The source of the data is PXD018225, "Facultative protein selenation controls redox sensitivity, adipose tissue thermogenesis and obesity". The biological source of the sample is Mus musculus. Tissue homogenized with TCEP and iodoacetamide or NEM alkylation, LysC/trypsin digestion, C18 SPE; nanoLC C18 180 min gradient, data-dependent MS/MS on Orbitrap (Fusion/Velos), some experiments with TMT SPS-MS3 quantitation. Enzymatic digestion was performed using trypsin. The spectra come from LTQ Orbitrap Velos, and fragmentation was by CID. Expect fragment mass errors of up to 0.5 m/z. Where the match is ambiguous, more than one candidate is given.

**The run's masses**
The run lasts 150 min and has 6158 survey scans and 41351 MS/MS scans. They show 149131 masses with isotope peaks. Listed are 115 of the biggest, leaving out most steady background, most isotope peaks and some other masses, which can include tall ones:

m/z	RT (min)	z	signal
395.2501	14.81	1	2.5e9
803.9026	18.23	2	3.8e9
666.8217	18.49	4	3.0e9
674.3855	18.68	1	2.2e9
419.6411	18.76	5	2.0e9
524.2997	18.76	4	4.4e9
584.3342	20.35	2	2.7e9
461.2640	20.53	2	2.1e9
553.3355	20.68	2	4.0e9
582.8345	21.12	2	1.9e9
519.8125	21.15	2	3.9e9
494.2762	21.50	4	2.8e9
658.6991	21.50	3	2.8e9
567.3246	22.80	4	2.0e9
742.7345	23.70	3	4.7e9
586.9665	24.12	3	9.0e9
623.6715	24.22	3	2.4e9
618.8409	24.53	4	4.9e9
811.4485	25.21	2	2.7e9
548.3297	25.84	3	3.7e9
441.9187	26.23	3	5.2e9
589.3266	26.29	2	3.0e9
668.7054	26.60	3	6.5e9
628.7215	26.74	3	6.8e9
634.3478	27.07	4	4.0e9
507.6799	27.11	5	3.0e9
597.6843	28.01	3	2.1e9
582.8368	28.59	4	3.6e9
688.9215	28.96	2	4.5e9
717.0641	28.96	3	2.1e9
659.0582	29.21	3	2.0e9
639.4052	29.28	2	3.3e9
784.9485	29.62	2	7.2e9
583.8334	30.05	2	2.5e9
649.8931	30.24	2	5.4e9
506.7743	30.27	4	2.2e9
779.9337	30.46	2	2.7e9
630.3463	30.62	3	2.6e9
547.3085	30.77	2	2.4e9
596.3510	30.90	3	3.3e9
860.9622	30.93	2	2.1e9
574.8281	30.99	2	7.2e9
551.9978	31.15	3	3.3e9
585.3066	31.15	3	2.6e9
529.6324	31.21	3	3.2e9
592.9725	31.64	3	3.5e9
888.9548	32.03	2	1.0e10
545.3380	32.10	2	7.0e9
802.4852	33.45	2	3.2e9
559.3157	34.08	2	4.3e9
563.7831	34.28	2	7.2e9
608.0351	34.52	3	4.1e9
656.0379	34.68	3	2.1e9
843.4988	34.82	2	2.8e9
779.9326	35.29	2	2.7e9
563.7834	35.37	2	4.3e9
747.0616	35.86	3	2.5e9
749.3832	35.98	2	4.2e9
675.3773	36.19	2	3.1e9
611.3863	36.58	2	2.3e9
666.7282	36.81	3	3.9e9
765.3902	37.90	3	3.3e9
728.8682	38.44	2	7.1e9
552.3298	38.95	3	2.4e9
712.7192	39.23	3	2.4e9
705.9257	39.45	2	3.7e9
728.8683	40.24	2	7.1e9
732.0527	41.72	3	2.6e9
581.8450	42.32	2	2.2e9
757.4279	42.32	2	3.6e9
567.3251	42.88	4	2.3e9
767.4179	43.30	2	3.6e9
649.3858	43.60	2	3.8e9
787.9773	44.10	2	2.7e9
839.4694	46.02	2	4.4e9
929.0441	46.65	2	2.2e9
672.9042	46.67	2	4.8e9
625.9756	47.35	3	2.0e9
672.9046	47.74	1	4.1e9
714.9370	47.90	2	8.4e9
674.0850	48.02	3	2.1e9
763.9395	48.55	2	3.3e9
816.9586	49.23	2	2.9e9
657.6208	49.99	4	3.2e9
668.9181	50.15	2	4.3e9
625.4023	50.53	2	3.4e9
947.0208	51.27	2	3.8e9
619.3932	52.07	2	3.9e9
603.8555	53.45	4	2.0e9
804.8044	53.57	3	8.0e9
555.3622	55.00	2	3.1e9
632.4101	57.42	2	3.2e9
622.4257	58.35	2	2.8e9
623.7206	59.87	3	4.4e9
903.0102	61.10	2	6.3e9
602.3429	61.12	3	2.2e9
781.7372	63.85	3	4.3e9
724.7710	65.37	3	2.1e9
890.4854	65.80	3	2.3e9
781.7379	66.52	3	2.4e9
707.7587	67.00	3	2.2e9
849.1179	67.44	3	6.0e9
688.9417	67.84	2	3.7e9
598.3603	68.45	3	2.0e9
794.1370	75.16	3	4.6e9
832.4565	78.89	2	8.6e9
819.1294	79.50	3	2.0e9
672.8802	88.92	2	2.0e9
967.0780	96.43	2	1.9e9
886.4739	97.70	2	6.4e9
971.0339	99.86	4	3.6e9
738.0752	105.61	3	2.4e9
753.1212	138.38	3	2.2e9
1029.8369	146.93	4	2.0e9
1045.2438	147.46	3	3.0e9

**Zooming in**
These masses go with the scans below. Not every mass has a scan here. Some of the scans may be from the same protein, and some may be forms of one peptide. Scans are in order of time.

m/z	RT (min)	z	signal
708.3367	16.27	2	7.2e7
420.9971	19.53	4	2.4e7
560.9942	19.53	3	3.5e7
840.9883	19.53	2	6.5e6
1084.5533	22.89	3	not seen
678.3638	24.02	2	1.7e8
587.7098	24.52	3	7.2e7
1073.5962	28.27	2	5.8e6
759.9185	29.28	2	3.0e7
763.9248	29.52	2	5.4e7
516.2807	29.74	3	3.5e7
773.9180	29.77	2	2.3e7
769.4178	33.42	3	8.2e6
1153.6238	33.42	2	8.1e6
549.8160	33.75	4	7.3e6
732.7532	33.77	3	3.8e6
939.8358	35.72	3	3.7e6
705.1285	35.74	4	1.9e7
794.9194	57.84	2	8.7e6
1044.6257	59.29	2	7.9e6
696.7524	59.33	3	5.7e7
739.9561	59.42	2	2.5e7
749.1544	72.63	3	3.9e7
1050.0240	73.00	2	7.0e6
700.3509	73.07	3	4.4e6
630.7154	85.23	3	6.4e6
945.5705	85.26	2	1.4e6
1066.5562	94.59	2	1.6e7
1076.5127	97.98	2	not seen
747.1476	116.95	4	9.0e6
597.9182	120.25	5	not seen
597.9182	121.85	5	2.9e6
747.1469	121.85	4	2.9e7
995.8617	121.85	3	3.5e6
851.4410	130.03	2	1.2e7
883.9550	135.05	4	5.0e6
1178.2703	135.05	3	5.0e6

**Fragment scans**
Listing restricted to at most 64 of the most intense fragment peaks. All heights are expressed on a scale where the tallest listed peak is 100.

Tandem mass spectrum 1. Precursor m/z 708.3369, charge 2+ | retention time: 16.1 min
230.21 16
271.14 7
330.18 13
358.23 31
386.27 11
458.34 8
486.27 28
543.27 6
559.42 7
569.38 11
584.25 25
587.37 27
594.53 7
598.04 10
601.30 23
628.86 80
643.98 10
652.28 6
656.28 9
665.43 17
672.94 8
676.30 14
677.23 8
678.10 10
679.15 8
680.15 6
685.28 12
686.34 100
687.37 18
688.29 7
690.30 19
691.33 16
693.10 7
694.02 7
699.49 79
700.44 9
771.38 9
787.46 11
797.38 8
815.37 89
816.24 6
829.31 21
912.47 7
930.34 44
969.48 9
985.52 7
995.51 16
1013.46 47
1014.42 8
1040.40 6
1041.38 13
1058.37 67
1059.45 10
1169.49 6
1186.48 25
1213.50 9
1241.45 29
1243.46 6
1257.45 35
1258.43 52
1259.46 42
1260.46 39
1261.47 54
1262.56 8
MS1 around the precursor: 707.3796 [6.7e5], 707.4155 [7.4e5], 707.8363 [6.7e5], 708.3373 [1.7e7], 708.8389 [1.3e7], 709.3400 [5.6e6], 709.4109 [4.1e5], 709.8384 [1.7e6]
Peak annotations:
m/z 330.18: a1
m/z 358.23: b1
m/z 458.34: a2
m/z 486.27: b2
m/z 559.42: a3
m/z 569.38: b3-18
m/z 584.25: y4-17
m/z 587.37: b3
m/z 601.30: y4
m/z 699.49: p-18^2
m/z 797.38: b4-18
m/z 815.37: b4
m/z 816.24: b4 iso1
m/z 829.31: y5
m/z 912.47: b5
m/z 930.34: y6
m/z 985.52: a6
m/z 995.51: b6-18
m/z 1013.46: b6
m/z 1014.42: b6 iso1
m/z 1040.40: y7-18
m/z 1041.38: y7-17
m/z 1058.37: y7
m/z 1059.45: y7 iso1
m/z 1213.50: a7
m/z 1241.45: b7
Putative peptide: (+229.16)-QQTC(+125.05)PTC(+125.05)R (near certain, 99%)

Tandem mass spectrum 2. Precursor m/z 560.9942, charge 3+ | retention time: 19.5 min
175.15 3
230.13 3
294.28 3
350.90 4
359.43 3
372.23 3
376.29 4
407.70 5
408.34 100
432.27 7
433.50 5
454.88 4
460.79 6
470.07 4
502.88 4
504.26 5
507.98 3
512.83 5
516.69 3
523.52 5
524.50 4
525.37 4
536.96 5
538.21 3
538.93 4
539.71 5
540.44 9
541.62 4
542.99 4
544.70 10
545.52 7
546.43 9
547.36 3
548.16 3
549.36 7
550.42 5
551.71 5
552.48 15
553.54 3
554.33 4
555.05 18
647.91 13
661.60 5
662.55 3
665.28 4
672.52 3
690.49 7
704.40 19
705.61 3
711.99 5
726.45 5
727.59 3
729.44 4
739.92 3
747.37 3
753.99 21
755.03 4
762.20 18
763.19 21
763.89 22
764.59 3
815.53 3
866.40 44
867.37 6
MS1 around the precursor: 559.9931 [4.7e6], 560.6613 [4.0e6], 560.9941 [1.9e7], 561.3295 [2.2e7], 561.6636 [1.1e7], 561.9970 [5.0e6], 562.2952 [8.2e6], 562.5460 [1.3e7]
Peak annotations:
m/z 175.15: y1
m/z 408.34: b3^2
m/z 555.05: p-18^3
m/z 647.91: b6^2
m/z 672.52: a2
m/z 704.40: b7^2
m/z 729.44: y5
m/z 753.99: b8^2
m/z 815.53: b3
m/z 866.40: y6
m/z 867.37: y6 iso1
Putative peptide: (+229.16)-K(+229.16)LDHC(+125.05)NIVR (near certain, 99%)

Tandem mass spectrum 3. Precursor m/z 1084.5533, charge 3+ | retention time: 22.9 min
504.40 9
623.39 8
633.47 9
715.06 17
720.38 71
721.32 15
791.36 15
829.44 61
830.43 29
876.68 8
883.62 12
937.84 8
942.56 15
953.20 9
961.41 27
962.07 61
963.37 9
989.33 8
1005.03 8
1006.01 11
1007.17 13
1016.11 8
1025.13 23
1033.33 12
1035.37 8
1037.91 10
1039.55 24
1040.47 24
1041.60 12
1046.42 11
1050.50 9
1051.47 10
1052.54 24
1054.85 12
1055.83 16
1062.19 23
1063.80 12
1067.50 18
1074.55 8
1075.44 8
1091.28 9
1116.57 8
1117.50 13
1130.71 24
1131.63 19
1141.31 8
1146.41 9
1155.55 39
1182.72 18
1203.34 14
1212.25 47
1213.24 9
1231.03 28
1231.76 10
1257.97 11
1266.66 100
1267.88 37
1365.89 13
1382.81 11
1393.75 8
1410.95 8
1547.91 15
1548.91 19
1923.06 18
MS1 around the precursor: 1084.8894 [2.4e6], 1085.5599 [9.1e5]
Peak annotations:
m/z 504.40: y2
m/z 633.47: y3
m/z 715.06: y8^2
m/z 720.38: b5
m/z 721.32: b5 iso1
m/z 791.36: b6
m/z 829.44: y5
m/z 830.43: y5 iso1
m/z 937.84: y12^2
m/z 942.56: y6
m/z 1016.11: y14-18^2
m/z 1025.13: y14^2
m/z 1046.42: a9
m/z 1074.55: b9
m/z 1091.28: b17^2
m/z 1155.55: b18^2
m/z 1182.72: y17^2
m/z 1203.34: b10 or b19-18^2
m/z 1212.25: b19^2
m/z 1231.03: y18^2
m/z 1266.66: y19^2
m/z 1365.89: b22-18^2
m/z 1410.95: y8-18
Putative peptide: (+229.16)-SNSSDAPGEESSSETEK(+229.16)EIPVEQK(+229.16) (near certain, 99%)

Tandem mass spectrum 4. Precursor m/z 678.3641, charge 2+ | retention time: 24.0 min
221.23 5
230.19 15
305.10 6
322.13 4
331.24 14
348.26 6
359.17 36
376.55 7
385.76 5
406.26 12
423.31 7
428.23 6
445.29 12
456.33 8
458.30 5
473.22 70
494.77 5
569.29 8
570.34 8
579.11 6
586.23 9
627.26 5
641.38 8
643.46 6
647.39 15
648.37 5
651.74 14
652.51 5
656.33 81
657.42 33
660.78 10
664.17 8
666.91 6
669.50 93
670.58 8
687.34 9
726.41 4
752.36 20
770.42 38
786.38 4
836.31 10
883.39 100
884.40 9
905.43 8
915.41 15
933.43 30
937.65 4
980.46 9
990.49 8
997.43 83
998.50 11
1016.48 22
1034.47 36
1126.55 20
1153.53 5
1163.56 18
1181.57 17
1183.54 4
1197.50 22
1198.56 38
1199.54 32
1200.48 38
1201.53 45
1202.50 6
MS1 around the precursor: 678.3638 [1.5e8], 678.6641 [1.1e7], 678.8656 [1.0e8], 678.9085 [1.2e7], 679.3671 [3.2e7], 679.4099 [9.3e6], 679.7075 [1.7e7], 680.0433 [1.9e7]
Peak annotations:
m/z 305.10: y2-17
m/z 322.13: y2
m/z 331.24: a1
m/z 359.17: b1
m/z 406.26: y3-17
m/z 423.31: y3
m/z 445.29: a2
m/z 456.33: b2-17
m/z 473.22: b2
m/z 569.29: y4-17
m/z 570.34: b3
m/z 586.23: y4
m/z 641.38: a4
m/z 669.50: p-18^2
m/z 687.34: y5
m/z 752.36: b5-18
m/z 770.42: b5
m/z 786.38: y6
m/z 883.39: y7
m/z 884.40: y7 iso1
m/z 905.43: a6
m/z 915.41: b6-18
m/z 933.43: b6
m/z 980.46: y8-17
m/z 997.43: y8
m/z 998.50: y8 iso1
m/z 1016.48: b7-18
m/z 1034.47: b7
m/z 1153.53: a8
m/z 1163.56: b8-18
m/z 1181.57: b8
Putative peptide: (+229.16)-ENPVTYTFR (near certain, 99%)

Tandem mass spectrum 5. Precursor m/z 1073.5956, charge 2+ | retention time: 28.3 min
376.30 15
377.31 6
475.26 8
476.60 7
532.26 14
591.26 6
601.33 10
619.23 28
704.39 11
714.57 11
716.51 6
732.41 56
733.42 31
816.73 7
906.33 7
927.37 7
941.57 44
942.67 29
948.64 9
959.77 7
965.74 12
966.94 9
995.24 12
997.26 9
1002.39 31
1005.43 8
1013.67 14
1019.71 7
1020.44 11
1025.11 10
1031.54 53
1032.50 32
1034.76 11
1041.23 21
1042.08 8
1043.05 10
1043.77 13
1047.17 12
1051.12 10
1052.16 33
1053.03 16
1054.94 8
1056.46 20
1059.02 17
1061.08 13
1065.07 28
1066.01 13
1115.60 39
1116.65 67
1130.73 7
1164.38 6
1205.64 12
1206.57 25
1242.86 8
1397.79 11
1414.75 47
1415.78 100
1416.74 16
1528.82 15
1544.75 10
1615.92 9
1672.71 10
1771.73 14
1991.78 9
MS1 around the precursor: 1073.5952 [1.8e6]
Peak annotations:
m/z 376.30: y1 or a2
m/z 475.26: y2
m/z 532.26: b3
m/z 591.26: a4
m/z 601.33: b4-18
m/z 619.23: b4
m/z 704.39: a5
m/z 716.51: y4
m/z 732.41: b5
m/z 733.42: b5 iso1
m/z 906.33: y15-18^2
m/z 941.57: y6
m/z 942.67: y6 iso1
m/z 1031.54: b8
m/z 1032.50: b8 iso1
m/z 1115.60: y8
m/z 1205.64: b10
m/z 1397.79: y11-17
m/z 1414.75: y11
Putative peptide: (+229.16)-SSQSLPSDSSPQLQVK(+229.16) (near certain, 99%)

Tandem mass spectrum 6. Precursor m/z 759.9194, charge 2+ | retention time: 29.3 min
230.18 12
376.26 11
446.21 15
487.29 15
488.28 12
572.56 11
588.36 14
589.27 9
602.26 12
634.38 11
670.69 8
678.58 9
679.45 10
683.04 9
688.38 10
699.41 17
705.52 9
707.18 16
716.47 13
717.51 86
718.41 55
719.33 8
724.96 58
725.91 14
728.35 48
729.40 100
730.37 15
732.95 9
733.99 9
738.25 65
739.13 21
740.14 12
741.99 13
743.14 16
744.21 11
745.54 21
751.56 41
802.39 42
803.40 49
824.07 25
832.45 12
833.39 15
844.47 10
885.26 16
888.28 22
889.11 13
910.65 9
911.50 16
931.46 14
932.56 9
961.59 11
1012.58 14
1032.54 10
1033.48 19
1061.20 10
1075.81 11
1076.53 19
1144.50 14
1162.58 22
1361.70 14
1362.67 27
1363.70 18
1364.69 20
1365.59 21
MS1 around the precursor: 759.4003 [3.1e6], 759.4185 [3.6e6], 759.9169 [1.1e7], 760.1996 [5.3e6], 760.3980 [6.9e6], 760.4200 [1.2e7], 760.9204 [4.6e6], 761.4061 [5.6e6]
Peak annotations:
m/z 376.26: y1
m/z 487.29: b2
m/z 588.36: b3
m/z 699.41: y3-18
m/z 717.51: y3
m/z 802.39: b5
m/z 832.45: y4
m/z 931.46: y5
m/z 932.56: y5 iso1
m/z 1012.58: b6-18
m/z 1032.54: y6
Putative peptide: (+229.16)-QETVDC(+125.05)LK(+229.16) (near certain, 98%)

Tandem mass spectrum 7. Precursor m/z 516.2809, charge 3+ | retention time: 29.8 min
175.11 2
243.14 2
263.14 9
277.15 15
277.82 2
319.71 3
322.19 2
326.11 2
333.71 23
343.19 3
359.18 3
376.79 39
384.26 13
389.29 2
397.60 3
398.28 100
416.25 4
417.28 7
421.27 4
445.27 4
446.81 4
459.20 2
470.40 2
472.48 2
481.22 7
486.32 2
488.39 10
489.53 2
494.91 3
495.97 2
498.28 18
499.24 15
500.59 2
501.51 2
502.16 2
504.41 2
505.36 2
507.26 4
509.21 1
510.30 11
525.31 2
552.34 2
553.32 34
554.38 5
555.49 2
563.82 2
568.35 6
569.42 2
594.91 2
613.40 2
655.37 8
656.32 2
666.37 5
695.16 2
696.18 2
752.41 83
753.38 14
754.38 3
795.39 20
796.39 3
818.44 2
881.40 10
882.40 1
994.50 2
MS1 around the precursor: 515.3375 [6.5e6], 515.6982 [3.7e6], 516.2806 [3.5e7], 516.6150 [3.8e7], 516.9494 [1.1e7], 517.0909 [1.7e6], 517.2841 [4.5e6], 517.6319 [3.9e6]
Peak annotations:
m/z 175.11: y1
m/z 277.15: b3^2
m/z 322.19: y2
m/z 333.71: b4^2
m/z 359.18: b1
m/z 376.79: y6^2
m/z 398.28: b5^2 or b2-18
m/z 416.25: b2
m/z 421.27: y3
m/z 446.81: b6^2
m/z 481.22: b7-18^2
m/z 510.30: p-18^3
m/z 553.32: b3
m/z 554.38: b3 iso1
m/z 568.35: y4
m/z 569.42: y4 iso1
m/z 594.91: y10^2
m/z 613.40: b9^2
m/z 655.37: y5
m/z 656.32: y5 iso1
m/z 666.37: b4
m/z 752.41: y6
m/z 753.38: y6 iso1
m/z 795.39: b5
m/z 796.39: b5 iso1
m/z 881.40: y7
m/z 882.40: y7 iso1
m/z 994.50: y8
Putative peptide: (+229.16)-EGHLEPSFVFR (near certain, 99%)

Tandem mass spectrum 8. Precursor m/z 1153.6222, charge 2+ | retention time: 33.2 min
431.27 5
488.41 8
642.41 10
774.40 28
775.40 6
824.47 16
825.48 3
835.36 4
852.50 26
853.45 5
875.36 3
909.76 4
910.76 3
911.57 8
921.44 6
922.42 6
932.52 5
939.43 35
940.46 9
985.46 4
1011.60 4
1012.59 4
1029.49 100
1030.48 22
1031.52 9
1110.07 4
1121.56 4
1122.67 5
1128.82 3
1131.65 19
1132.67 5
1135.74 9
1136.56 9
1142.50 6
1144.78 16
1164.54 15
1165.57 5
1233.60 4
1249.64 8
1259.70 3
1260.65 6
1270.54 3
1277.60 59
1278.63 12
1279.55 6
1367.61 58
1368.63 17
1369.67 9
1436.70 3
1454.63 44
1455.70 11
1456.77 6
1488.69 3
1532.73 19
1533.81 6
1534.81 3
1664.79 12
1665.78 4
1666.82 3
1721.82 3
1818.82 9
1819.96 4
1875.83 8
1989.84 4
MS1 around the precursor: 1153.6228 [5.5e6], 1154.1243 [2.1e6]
Peak annotations:
m/z 431.27: b2
m/z 642.41: b5
m/z 774.40: y7
m/z 775.40: y7 iso1
m/z 824.47: a7
m/z 835.36: b7-17
m/z 852.50: b7
m/z 853.45: b7 iso1
m/z 875.36: y8
m/z 911.57: a8
m/z 921.44: b8-18
m/z 922.42: b8-17
m/z 932.52: y9
m/z 939.43: b8
m/z 940.46: b8 iso1
m/z 1011.60: y10-18
m/z 1029.49: y10
m/z 1030.48: y10 iso1
m/z 1142.50: y11
m/z 1144.78: p-18^2
m/z 1164.54: b10
m/z 1165.57: b10 iso1
m/z 1249.64: a11
m/z 1259.70: b11-18
m/z 1260.65: b11-17
m/z 1270.54: y12
m/z 1277.60: b11
m/z 1278.63: b11 iso1
m/z 1367.61: y13
m/z 1368.63: y13 iso1
m/z 1436.70: y14-18
m/z 1454.63: y14
m/z 1455.70: y14 iso1
m/z 1532.73: b14
m/z 1533.81: b14 iso1
m/z 1664.79: y16
m/z 1665.78: y16 iso1
m/z 1721.82: y17
m/z 1818.82: y18
m/z 1819.96: y18 iso1
m/z 1875.83: y19
m/z 1989.84: y20
Putative peptide: (+229.16)-SNGPGPISPQLPGTPSSQTVR (near certain, 99%)

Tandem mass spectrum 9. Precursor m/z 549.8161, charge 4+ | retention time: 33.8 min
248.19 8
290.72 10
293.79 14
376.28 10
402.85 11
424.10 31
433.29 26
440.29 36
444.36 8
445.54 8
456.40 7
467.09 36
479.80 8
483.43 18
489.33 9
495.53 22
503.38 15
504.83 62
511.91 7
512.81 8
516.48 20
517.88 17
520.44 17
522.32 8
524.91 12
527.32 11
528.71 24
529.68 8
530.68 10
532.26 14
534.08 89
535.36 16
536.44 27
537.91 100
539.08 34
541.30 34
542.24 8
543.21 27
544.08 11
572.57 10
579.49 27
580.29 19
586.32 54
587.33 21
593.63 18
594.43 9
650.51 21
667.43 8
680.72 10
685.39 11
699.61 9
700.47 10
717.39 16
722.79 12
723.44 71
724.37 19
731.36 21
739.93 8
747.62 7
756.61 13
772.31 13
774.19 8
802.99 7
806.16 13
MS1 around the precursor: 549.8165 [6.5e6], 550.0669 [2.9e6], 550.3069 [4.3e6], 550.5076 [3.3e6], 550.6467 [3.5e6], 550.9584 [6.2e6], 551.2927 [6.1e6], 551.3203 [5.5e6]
Peak annotations:
m/z 424.10: b7^3
m/z 456.40: b2
m/z 467.09: b8^3
m/z 489.33: y3
m/z 504.83: b9^3
m/z 512.81: y8-18^2
m/z 537.91: b10^3
m/z 586.32: y4
m/z 587.33: y4 iso1
m/z 650.51: b4
m/z 667.43: y5-18
m/z 685.39: y5
m/z 747.62: b9-18^2
m/z 756.61: b9^2
m/z 774.19: y10^2
m/z 806.16: b10^2
Putative peptide: (+229.16)-LLHGM(+15.99)K(+229.16)DEIVPWQR (near certain, 99%)

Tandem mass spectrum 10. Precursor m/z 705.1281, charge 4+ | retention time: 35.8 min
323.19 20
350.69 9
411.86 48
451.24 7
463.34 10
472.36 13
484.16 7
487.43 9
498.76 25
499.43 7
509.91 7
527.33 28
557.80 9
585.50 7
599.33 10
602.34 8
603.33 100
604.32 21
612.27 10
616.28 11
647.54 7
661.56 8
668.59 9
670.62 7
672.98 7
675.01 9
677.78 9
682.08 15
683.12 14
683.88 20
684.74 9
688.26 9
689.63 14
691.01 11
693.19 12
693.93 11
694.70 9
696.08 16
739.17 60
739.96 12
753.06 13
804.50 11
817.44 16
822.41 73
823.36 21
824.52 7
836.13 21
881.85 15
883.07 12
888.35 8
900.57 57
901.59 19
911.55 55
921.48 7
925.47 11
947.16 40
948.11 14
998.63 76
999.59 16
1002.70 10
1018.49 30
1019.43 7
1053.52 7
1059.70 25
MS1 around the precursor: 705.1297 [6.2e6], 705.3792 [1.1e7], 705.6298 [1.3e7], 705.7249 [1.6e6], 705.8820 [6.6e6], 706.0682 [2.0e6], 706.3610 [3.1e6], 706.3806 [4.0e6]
Peak annotations:
m/z 411.86: y7^2
m/z 472.36: b2
m/z 484.16: y4
m/z 509.91: y9^2
m/z 603.33: b3
m/z 604.32: b3 iso1
m/z 612.27: y5
m/z 739.17: y18^3
m/z 753.06: y11^2
m/z 804.50: y7-18
m/z 817.44: y12^2
m/z 822.41: y7
m/z 823.36: y7 iso1
m/z 836.13: b11^2
m/z 900.57: b12^2
m/z 911.55: y14^2
m/z 921.48: y8
m/z 925.47: b6
m/z 947.16: y15^2
m/z 998.63: b14^2
m/z 1018.49: y9
m/z 1019.43: y9 iso1
m/z 1053.52: b8
m/z 1059.70: y17^2
Putative peptide: (+229.16)-ELMPPQAGMEK(+229.16)EPVPLQHGDR (near certain, 99%)

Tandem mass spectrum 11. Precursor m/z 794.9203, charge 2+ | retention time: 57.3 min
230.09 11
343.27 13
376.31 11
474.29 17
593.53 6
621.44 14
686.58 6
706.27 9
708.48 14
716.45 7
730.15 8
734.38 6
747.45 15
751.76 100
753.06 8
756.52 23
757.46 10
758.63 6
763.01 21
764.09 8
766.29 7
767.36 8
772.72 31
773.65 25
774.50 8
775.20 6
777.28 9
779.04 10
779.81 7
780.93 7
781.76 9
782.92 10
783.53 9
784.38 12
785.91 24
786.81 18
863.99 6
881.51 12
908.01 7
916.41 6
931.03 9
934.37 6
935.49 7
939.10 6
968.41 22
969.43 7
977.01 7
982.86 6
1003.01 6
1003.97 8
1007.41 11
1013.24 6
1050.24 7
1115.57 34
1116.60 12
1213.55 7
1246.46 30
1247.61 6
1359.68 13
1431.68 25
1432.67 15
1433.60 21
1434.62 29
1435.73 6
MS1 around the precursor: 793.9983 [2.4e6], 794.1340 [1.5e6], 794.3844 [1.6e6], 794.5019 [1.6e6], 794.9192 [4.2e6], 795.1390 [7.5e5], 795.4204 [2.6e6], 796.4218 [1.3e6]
Peak annotations:
m/z 343.27: b1
m/z 376.31: y1
m/z 474.29: b2
m/z 593.53: a3
m/z 621.44: b3
m/z 708.48: b4
m/z 767.36: y3
m/z 785.91: p-18^2
m/z 881.51: y4
m/z 968.41: y5
m/z 969.43: y5 iso1
m/z 1115.57: y6
m/z 1116.60: y6 iso1
m/z 1213.55: b7
m/z 1246.46: y7
m/z 1247.61: y7 iso1
Putative peptide: (+229.16)-LMFSNC(+125.05)YK(+229.16) (near certain, 99%)

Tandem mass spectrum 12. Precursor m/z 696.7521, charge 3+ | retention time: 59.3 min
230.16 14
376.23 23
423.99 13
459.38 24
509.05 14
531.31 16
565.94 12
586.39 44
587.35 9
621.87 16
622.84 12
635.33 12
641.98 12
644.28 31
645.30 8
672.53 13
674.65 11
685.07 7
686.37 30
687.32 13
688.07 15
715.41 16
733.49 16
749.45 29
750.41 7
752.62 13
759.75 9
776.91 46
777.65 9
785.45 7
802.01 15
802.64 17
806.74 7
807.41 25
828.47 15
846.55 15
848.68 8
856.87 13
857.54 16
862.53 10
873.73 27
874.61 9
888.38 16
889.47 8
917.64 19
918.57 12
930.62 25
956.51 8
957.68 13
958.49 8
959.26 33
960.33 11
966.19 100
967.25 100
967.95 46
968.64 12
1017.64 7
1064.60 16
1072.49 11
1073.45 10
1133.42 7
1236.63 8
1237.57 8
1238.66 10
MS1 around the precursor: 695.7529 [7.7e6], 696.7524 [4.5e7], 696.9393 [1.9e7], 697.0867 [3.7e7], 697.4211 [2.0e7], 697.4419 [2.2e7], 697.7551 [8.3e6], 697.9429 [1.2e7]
Peak annotations:
m/z 376.23: y1
m/z 423.99: y3^2
m/z 459.38: y4^2
m/z 509.05: y5^2
m/z 586.39: b8^2
m/z 621.87: b9^2
m/z 686.37: b3
m/z 687.32: b3 iso1
m/z 733.49: y2
m/z 759.75: y10^2
m/z 846.55: y3
m/z 856.87: b11^2
m/z 873.73: y11^2
m/z 917.64: y4
m/z 918.57: y4 iso1
m/z 959.26: b6
m/z 960.33: b6 iso1
m/z 1072.49: b7
Putative peptide: (+229.16)-LC(+125.05)DSGELVAIK(+229.16)K(+229.16) (near certain, 99%)

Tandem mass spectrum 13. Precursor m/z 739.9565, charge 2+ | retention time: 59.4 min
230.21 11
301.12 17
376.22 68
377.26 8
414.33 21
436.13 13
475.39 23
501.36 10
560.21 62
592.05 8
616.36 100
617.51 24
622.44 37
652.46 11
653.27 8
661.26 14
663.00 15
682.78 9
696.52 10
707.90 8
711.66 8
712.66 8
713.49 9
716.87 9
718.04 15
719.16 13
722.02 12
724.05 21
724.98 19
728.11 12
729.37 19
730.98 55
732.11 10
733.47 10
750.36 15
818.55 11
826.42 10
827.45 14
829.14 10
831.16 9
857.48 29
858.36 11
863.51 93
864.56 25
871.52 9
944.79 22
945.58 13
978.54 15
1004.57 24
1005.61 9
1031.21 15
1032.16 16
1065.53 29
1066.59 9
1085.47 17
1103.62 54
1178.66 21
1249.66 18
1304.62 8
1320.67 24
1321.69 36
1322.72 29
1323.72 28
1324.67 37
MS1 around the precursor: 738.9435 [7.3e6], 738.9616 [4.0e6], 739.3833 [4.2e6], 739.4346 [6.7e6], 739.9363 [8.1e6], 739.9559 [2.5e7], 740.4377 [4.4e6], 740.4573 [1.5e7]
Peak annotations:
m/z 301.12: b1
m/z 376.22: y1
m/z 377.26: y1 iso1
m/z 414.33: b2
m/z 475.39: y2
m/z 501.36: b3
m/z 616.36: b4
m/z 617.51: b4 iso1
m/z 622.44: y3
m/z 729.37: b5
m/z 730.98: p-18^2
m/z 733.47: y4-17
m/z 750.36: y4
m/z 857.48: b6
m/z 858.36: b6 iso1
m/z 863.51: y5
m/z 864.56: y5 iso1
m/z 978.54: y6
m/z 1004.57: b7
m/z 1005.61: b7 iso1
m/z 1065.53: y7
m/z 1066.59: y7 iso1
m/z 1103.62: b8
m/z 1178.66: y8
Putative peptide: (+229.16)-ALSDLQFVK(+229.16) (near certain, 99%)

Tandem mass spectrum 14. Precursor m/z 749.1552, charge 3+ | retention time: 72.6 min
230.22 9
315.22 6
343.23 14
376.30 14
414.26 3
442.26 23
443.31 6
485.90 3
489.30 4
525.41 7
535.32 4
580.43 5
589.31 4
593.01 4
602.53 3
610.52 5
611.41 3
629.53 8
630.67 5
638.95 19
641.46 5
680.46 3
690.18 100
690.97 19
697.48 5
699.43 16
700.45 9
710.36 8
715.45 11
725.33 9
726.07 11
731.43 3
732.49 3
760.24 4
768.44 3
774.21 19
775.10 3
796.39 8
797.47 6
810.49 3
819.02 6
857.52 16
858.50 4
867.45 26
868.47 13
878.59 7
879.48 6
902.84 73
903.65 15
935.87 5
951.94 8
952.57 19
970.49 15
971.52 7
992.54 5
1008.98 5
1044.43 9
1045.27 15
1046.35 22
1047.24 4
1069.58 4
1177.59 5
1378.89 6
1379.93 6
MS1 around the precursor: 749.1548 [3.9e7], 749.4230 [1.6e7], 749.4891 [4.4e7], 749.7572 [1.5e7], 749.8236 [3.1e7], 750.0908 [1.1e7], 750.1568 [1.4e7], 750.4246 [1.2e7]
Peak annotations:
m/z 315.22: a1
m/z 343.23: b1
m/z 376.30: y1
m/z 442.26: b2
m/z 443.31: b2 iso1
m/z 489.30: y2
m/z 593.01: y6^2
m/z 602.53: y3
m/z 641.46: y7^2
m/z 690.18: y8^2
m/z 699.43: y4
m/z 710.36: b9^2
m/z 725.33: y9^2
m/z 768.44: a5
m/z 774.21: b10^2
m/z 796.39: b5
m/z 810.49: y5-17
m/z 819.02: y10^2
m/z 867.45: b6
m/z 868.47: b6 iso1
m/z 902.84: y12^2
m/z 952.57: y13^2
m/z 1378.89: y8
m/z 1379.93: y8 iso1
Putative peptide: (+229.16)-IVPAWAPPK(+229.16)QPILK(+229.16) (near certain, 99%)

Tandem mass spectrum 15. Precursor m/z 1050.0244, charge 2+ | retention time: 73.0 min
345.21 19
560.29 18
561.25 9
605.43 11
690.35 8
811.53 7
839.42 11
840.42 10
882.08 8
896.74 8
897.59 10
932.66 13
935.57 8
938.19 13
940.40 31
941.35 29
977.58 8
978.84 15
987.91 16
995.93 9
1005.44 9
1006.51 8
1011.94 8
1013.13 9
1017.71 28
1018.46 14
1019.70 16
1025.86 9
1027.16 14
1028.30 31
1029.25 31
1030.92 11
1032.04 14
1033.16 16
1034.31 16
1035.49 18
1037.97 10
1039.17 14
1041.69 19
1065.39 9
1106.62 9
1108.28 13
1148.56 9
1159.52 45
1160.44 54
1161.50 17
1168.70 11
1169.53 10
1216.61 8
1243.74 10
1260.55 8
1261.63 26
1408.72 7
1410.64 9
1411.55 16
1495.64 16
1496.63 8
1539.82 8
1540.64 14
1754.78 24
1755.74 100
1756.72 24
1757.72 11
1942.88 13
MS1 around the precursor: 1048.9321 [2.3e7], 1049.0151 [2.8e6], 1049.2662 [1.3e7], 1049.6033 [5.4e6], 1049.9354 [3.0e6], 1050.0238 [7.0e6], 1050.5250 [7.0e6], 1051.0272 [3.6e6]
Peak annotations:
m/z 345.21: b1
m/z 560.29: y5
m/z 811.53: a5
m/z 839.42: b5
m/z 940.40: b6
m/z 1159.52: y10
m/z 1260.55: y11
m/z 1410.64: b10
m/z 1539.82: b11
m/z 1754.78: y15
Putative peptide: (+229.16)-DPYSFTPMLEEGTLNR (near certain, 99%)

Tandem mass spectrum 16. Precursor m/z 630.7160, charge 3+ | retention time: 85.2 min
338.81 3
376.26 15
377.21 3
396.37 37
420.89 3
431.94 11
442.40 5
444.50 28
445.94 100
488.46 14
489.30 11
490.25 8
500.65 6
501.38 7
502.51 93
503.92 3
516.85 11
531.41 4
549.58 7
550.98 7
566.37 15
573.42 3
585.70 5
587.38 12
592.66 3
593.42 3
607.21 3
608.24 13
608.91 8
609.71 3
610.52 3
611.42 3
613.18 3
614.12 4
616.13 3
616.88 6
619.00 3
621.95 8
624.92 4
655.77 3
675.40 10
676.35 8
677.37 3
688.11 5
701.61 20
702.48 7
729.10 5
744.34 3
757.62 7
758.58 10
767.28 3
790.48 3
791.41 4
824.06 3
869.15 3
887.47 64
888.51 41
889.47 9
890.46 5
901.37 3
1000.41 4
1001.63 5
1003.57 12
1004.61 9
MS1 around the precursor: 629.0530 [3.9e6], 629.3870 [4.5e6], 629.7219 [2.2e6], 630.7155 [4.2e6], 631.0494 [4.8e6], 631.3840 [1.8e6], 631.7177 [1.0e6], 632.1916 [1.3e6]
Peak annotations:
m/z 376.26: y1
m/z 377.21: y1 iso1
m/z 396.37: b5^2
m/z 442.40: b2
m/z 444.50: y5^2
m/z 445.94: b6^2
m/z 489.30: y2
m/z 502.51: b7^2
m/z 608.24: b9^2 or y8^2
m/z 675.40: y3
m/z 701.61: b10^2
m/z 790.48: y4
m/z 791.41: b5
m/z 887.47: y5
m/z 888.51: y5 iso1
m/z 1003.57: b7
m/z 1004.61: b7 iso1
Putative peptide: (+229.16)-VIPHDVLPDWLK(+229.16) (near certain, 99%)

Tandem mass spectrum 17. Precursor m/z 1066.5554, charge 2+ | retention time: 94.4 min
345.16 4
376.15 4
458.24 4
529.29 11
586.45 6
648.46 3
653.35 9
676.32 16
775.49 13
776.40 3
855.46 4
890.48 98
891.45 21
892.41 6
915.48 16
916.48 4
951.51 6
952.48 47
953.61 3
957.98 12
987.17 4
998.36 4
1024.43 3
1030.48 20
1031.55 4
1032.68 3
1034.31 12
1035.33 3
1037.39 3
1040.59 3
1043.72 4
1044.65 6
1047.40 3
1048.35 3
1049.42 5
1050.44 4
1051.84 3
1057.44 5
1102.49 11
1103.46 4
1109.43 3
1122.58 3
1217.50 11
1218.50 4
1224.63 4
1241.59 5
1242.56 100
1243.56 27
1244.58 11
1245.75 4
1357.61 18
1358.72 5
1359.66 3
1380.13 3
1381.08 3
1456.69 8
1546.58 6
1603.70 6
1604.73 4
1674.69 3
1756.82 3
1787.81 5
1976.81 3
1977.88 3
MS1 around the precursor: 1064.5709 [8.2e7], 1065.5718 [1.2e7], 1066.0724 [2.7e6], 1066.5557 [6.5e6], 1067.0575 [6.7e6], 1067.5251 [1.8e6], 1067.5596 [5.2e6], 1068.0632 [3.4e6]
Peak annotations:
m/z 345.16: b1
m/z 376.15: y1
m/z 458.24: b2
m/z 529.29: b3
m/z 586.45: y3
m/z 648.46: a4
m/z 676.32: b4
m/z 775.49: b5
m/z 776.40: b5 iso1
m/z 890.48: b6
m/z 891.45: b6 iso1
m/z 915.48: y5
m/z 916.48: y5 iso1
m/z 1030.48: y6
m/z 1031.55: y6 iso1
m/z 1057.44: p-18^2
m/z 1102.49: b8
m/z 1103.46: b8 iso1
m/z 1217.50: b9
m/z 1218.50: b9 iso1
m/z 1224.63: y8-18
m/z 1242.56: y8
m/z 1243.56: y8 iso1
m/z 1357.61: y9
m/z 1358.72: y9 iso1
m/z 1456.69: y10
m/z 1546.58: b11
m/z 1603.70: y11
m/z 1604.73: y11 iso1
m/z 1674.69: y12
m/z 1756.82: b13
m/z 1787.81: y13
Putative peptide: (+229.16)-DLAFVDPDDC(+125.05)TPLK(+229.16) (near certain, 99%)

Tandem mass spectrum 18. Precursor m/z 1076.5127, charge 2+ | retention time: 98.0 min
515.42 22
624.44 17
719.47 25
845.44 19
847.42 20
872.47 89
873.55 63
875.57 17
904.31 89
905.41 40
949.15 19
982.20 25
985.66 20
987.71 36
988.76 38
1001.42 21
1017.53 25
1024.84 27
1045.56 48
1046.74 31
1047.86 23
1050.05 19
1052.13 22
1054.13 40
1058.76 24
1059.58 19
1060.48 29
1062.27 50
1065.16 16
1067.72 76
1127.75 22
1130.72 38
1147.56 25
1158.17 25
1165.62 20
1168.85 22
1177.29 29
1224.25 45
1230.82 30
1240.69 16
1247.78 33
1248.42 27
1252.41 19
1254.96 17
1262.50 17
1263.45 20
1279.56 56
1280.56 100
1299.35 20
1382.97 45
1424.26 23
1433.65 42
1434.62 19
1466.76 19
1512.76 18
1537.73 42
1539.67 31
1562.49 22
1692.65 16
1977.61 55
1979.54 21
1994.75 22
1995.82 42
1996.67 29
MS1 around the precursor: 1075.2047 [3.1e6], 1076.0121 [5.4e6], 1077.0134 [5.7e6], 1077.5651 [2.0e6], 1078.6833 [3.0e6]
Peak annotations:
m/z 624.44: y10^2
m/z 872.47: y7
m/z 873.55: y7 iso1
m/z 904.31: b6
m/z 905.41: b6 iso1
m/z 987.71: y8
m/z 1017.53: b7
m/z 1147.56: b8-17
m/z 1247.78: y10
m/z 1262.50: b9-17
m/z 1279.56: b9
m/z 1433.65: y12
m/z 1434.62: y12 iso1
Putative peptide: (+229.16)-DMNQGELFDC(+125.05)ALLGDR at M+1 (toss-up, 60%); or (+229.16)-DMNQ(+0.98)GELFDC(+125.05)ALLGDR (long shot, 5%); or (+229.16)-DMN(+0.98)QGELFDC(+125.05)ALLGDR (long shot, 5%)

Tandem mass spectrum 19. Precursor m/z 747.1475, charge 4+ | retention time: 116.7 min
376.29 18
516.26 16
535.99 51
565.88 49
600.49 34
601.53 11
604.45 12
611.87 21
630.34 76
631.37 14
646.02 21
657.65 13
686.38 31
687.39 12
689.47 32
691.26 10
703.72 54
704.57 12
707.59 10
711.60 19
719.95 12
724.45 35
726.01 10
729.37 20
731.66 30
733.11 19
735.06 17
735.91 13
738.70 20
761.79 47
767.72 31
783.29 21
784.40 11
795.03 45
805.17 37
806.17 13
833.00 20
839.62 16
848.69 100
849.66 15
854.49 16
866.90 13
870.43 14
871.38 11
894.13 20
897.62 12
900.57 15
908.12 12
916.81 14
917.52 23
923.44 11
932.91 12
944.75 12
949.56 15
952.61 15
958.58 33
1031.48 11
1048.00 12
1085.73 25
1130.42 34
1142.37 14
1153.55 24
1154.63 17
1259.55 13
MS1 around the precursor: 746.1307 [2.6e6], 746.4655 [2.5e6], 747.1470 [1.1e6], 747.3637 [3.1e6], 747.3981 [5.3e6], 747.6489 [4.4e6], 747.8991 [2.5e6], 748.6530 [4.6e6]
Peak annotations:
m/z 376.29: y1
m/z 535.99: y7^2
m/z 565.88: y12^3
m/z 600.49: y8^2
m/z 611.87: y13^3
m/z 646.02: b9^2
m/z 686.38: y4
m/z 687.39: y4 iso1
m/z 689.47: b10^2
m/z 711.60: y15^3
m/z 731.66: y10^2
m/z 767.72: b17^3
m/z 783.29: b5 or y5-18
m/z 805.17: y11^2
m/z 848.69: y12^2
m/z 854.49: b6
m/z 894.13: b13^2
m/z 916.81: y13^2
m/z 949.56: b14-18^2
m/z 952.61: y14^2
m/z 958.58: b14^2
m/z 1153.55: b8
m/z 1154.63: b8 iso1
Putative peptide: (+229.16)-LTPLEAC(+125.05)AHSFFDELRDPNVK(+229.16) (near certain, 99%)

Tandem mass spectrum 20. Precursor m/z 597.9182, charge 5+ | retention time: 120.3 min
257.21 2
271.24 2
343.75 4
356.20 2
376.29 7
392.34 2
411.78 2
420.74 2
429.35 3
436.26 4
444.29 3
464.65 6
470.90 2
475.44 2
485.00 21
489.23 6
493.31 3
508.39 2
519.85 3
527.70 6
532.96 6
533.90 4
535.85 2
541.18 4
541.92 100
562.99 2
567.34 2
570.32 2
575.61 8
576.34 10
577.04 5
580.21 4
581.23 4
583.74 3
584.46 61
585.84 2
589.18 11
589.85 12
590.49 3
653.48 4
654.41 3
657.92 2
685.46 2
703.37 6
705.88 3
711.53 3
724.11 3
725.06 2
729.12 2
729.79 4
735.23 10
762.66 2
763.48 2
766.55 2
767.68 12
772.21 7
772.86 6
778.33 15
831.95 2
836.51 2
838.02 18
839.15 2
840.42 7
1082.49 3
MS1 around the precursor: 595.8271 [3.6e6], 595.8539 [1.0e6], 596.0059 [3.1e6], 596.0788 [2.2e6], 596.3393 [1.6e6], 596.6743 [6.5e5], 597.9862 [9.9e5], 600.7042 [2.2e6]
Peak annotations:
m/z 376.29: y1
m/z 444.29: b2
m/z 541.18: b3
m/z 541.92: b7^2
m/z 589.18: y3
m/z 735.23: y16^3
m/z 767.68: b17^3
m/z 778.33: y17^3
m/z 838.02: b19^3
m/z 1082.49: b7
Putative peptide: (+229.16)-LTPLEAC(+125.05)AHSFFDELRDPNVK(+229.16) (near certain, 99%)

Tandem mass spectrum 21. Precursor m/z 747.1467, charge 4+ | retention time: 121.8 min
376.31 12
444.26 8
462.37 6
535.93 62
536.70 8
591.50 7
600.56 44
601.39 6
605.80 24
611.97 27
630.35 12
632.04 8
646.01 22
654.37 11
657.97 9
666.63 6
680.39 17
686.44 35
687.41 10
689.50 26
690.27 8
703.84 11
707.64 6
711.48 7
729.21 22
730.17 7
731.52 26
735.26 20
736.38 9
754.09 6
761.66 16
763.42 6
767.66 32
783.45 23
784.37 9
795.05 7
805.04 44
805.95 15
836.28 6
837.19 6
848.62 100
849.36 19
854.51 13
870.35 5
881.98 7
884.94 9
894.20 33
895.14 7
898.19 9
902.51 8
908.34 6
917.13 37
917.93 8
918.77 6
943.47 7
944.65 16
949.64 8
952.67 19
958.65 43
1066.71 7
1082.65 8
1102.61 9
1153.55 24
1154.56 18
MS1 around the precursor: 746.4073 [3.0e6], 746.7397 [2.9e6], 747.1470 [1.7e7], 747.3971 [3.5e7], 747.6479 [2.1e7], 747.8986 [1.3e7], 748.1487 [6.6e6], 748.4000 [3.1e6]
The same neutral mass as scan 20, in a different charge state, but 2 min later. Shared peaks include scan 20's b2, b7, b17^3, y1 and y16^3.
Peak annotations:
m/z 376.31: y1
m/z 444.26: b2
m/z 535.93: y7^2
m/z 600.56: y8^2
m/z 611.97: y13^3
m/z 646.01: b9^2
m/z 654.37: b4
m/z 657.97: y9^2
m/z 680.39: b10-18^2
m/z 686.44: y4
m/z 687.41: y4 iso1
m/z 689.50: b10^2
m/z 711.48: y15^3
m/z 729.21: b16^3 or y16-18^3
m/z 731.52: y10^2
m/z 735.26: y16^3
m/z 767.66: b17^3
m/z 783.45: b5
m/z 784.37: b5 iso1
m/z 805.04: y11^2
m/z 848.62: y12^2
m/z 854.51: b6
m/z 881.98: y20^3
m/z 884.94: b13-18^2
m/z 894.20: b13^2
m/z 917.13: y13^2
m/z 943.47: y14-18^2
m/z 949.64: b14-18^2
m/z 952.67: y14^2
m/z 958.65: b14^2
m/z 1066.71: y15^2
m/z 1082.65: b7
m/z 1153.55: b8
m/z 1154.56: b8 iso1
Putative peptide: (+229.16)-LTPLEAC(+125.05)AHSFFDELRDPNVK(+229.16) (near certain, 99%)

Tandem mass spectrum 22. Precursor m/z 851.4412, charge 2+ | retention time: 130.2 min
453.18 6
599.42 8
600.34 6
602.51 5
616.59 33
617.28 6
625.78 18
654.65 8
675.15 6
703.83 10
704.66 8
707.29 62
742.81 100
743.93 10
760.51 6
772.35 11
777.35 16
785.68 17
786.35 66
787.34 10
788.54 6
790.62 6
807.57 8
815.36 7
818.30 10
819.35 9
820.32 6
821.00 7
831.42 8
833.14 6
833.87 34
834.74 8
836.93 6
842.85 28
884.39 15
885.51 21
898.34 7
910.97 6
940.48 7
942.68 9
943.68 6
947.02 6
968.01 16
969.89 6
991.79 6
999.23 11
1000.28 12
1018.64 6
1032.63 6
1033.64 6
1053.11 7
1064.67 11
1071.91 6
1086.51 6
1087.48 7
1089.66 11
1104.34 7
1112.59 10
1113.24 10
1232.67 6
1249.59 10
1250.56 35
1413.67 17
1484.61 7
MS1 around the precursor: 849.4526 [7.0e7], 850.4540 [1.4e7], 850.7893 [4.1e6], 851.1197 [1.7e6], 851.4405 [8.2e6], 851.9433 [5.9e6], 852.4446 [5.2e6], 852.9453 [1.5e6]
Peak annotations:
m/z 599.42: b4
m/z 616.59: y5
m/z 818.30: y7
m/z 884.39: b6
m/z 1086.51: b8
m/z 1232.67: b9-17
m/z 1249.59: b9
Putative peptide: (+229.16)-GLAQWVDSYYASL (very likely, 90%)

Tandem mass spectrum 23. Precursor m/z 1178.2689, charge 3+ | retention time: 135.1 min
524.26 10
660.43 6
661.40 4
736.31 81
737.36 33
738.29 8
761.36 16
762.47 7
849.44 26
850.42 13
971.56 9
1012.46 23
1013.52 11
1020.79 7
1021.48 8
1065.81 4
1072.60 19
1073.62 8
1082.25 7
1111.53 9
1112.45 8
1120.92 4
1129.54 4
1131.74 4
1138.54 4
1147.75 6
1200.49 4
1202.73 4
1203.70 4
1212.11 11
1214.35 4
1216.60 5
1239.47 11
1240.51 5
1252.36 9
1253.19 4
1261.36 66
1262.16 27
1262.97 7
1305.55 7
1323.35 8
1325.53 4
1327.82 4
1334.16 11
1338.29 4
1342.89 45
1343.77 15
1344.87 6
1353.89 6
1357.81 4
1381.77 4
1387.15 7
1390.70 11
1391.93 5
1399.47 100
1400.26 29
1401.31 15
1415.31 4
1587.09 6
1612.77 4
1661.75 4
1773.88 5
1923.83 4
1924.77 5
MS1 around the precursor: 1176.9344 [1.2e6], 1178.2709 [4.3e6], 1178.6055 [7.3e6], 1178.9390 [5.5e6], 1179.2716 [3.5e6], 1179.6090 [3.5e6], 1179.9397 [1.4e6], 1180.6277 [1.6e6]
Peak annotations:
m/z 524.26: y4
m/z 660.43: b4
m/z 736.31: y6
m/z 737.36: y6 iso1
m/z 761.36: b5
m/z 762.47: b5 iso1
m/z 849.44: y7
m/z 850.42: y7 iso1
m/z 1012.46: y8
m/z 1013.52: y8 iso1
m/z 1072.60: b8
m/z 1073.62: b8 iso1
m/z 1111.53: y9
m/z 1129.54: b9
m/z 1138.54: b20-18^2
m/z 1147.75: b20^2
m/z 1212.11: b21^2
m/z 1216.60: b10
m/z 1239.47: y10
m/z 1240.51: y10 iso1
m/z 1252.36: b22-18^2
m/z 1261.36: b22^2
m/z 1334.16: b23-18^2 or b23-17^2
m/z 1338.29: y24^2
m/z 1342.89: b23^2
m/z 1387.15: y25^2
m/z 1390.70: b24-18^2 or b24-17^2
m/z 1399.47: b24^2
Putative peptide: (+229.16)-IDAMTPTLGSSNNQLSSSFLQVYIPDYSVR (very likely, 90%)

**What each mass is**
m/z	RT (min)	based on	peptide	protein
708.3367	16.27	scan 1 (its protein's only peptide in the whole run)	(+229.16)-QQTC(+125.05)PTC(+125.05)R	Syvn1 (rests on one peptide)
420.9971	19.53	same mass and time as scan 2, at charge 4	(+229.16)-K(+229.16)LDHC(+125.05)NIVR	Gsk3b (or a close relative)
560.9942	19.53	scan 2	(+229.16)-K(+229.16)LDHC(+125.05)NIVR	Gsk3b (or a close relative)
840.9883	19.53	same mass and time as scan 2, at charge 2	(+229.16)-K(+229.16)LDHC(+125.05)NIVR	Gsk3b (or a close relative)
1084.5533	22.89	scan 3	(+229.16)-SNSSDAPGEESSSETEK(+229.16)EIPVEQK(+229.16)	Ddx21
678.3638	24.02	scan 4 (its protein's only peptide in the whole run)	(+229.16)-ENPVTYTFR	B3galt2 (rests on one peptide)
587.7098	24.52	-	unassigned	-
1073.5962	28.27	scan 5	(+229.16)-SSQSLPSDSSPQLQVK(+229.16)	a variant or close relative of Synj1
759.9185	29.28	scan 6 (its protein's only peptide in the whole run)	(+229.16)-QETVDC(+125.05)LK(+229.16)	Camk2a (or a close relative) (rests on one peptide)
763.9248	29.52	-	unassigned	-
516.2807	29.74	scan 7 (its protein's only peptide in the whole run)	(+229.16)-EGHLEPSFVFR	Pik3c2a (rests on one peptide)
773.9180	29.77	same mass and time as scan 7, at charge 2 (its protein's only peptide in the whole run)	(+229.16)-EGHLEPSFVFR	Pik3c2a (rests on one peptide)
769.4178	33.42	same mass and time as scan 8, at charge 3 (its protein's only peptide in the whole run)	(+229.16)-SNGPGPISPQLPGTPSSQTVR	Nabp1 (rests on one peptide)
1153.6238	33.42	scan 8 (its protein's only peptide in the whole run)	(+229.16)-SNGPGPISPQLPGTPSSQTVR	Nabp1 (rests on one peptide)
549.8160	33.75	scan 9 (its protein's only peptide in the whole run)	(+229.16)-LLHGM(+15.99)K(+229.16)DEIVPWQR	Abhd10 (rests on one peptide)
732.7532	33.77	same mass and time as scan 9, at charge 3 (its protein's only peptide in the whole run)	(+229.16)-LLHGM(+15.99)K(+229.16)DEIVPWQR	Abhd10 (rests on one peptide)
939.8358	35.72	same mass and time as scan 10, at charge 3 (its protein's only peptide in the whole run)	(+229.16)-ELMPPQAGMEK(+229.16)EPVPLQHGDR	Vcpip1 (rests on one peptide)
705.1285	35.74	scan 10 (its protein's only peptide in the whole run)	(+229.16)-ELMPPQAGMEK(+229.16)EPVPLQHGDR	Vcpip1 (rests on one peptide)
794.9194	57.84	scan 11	(+229.16)-LMFSNC(+125.05)YK(+229.16)	Brd4 (or a close relative)
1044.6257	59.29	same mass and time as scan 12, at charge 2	(+229.16)-LC(+125.05)DSGELVAIK(+229.16)K(+229.16)	Gsk3b
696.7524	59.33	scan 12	(+229.16)-LC(+125.05)DSGELVAIK(+229.16)K(+229.16)	Gsk3b
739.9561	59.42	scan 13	(+229.16)-ALSDLQFVK(+229.16)	Cnnm2
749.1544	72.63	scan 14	(+229.16)-IVPAWAPPK(+229.16)QPILK(+229.16)	Mrpl45
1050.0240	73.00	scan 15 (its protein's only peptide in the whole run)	(+229.16)-DPYSFTPMLEEGTLNR	Pyroxd2 (rests on one peptide)
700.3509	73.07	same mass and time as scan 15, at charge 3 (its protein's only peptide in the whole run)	(+229.16)-DPYSFTPMLEEGTLNR	Pyroxd2 (rests on one peptide)
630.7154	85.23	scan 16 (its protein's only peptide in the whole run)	(+229.16)-VIPHDVLPDWLK(+229.16)	Adipor2 (rests on one peptide)
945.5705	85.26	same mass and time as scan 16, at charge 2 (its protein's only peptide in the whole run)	(+229.16)-VIPHDVLPDWLK(+229.16)	Adipor2 (rests on one peptide)
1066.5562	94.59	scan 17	(+229.16)-DLAFVDPDDC(+125.05)TPLK(+229.16)	Cnnm2 (or a close relative)
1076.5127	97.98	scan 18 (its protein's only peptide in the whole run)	(+229.16)-DMNQGELFDC(+125.05)ALLGDR at M+1 (uncertain)	Vcpip1, if the peptide is right (rests on one peptide)
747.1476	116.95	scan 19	(+229.16)-LTPLEAC(+125.05)AHSFFDELRDPNVK(+229.16)	Gsk3b
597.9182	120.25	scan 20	(+229.16)-LTPLEAC(+125.05)AHSFFDELRDPNVK(+229.16)	Gsk3b
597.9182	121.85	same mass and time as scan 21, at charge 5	(+229.16)-LTPLEAC(+125.05)AHSFFDELRDPNVK(+229.16)	Gsk3b
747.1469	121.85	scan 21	(+229.16)-LTPLEAC(+125.05)AHSFFDELRDPNVK(+229.16)	Gsk3b
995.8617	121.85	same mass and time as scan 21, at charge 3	(+229.16)-LTPLEAC(+125.05)AHSFFDELRDPNVK(+229.16)	Gsk3b
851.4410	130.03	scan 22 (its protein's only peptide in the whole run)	(+229.16)-GLAQWVDSYYASL	Akap1 (rests on one peptide)
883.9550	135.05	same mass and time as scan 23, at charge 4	(+229.16)-IDAMTPTLGSSNNQLSSSFLQVYIPDYSVR	Cnnm2
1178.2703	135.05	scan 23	(+229.16)-IDAMTPTLGSSNNQLSSSFLQVYIPDYSVR	Cnnm2

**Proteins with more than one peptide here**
- Scans 2, 12, 19, 20 and 21: 3 peptides of Glycogen synthase kinase-3 beta (Gsk3b, Q9WV60). These scans cover residues 75-86, 103-111 and 329-349 of its 420 residues. 1 of the peptides could also come from a close relative.
- Scans 13, 17 and 23: 3 peptides of Metal transporter CNNM2 (Cnnm2, Q3TWN3). These scans cover residues 499-512 and 768-806 of its 875 residues. 1 of the peptides could also come from a close relative.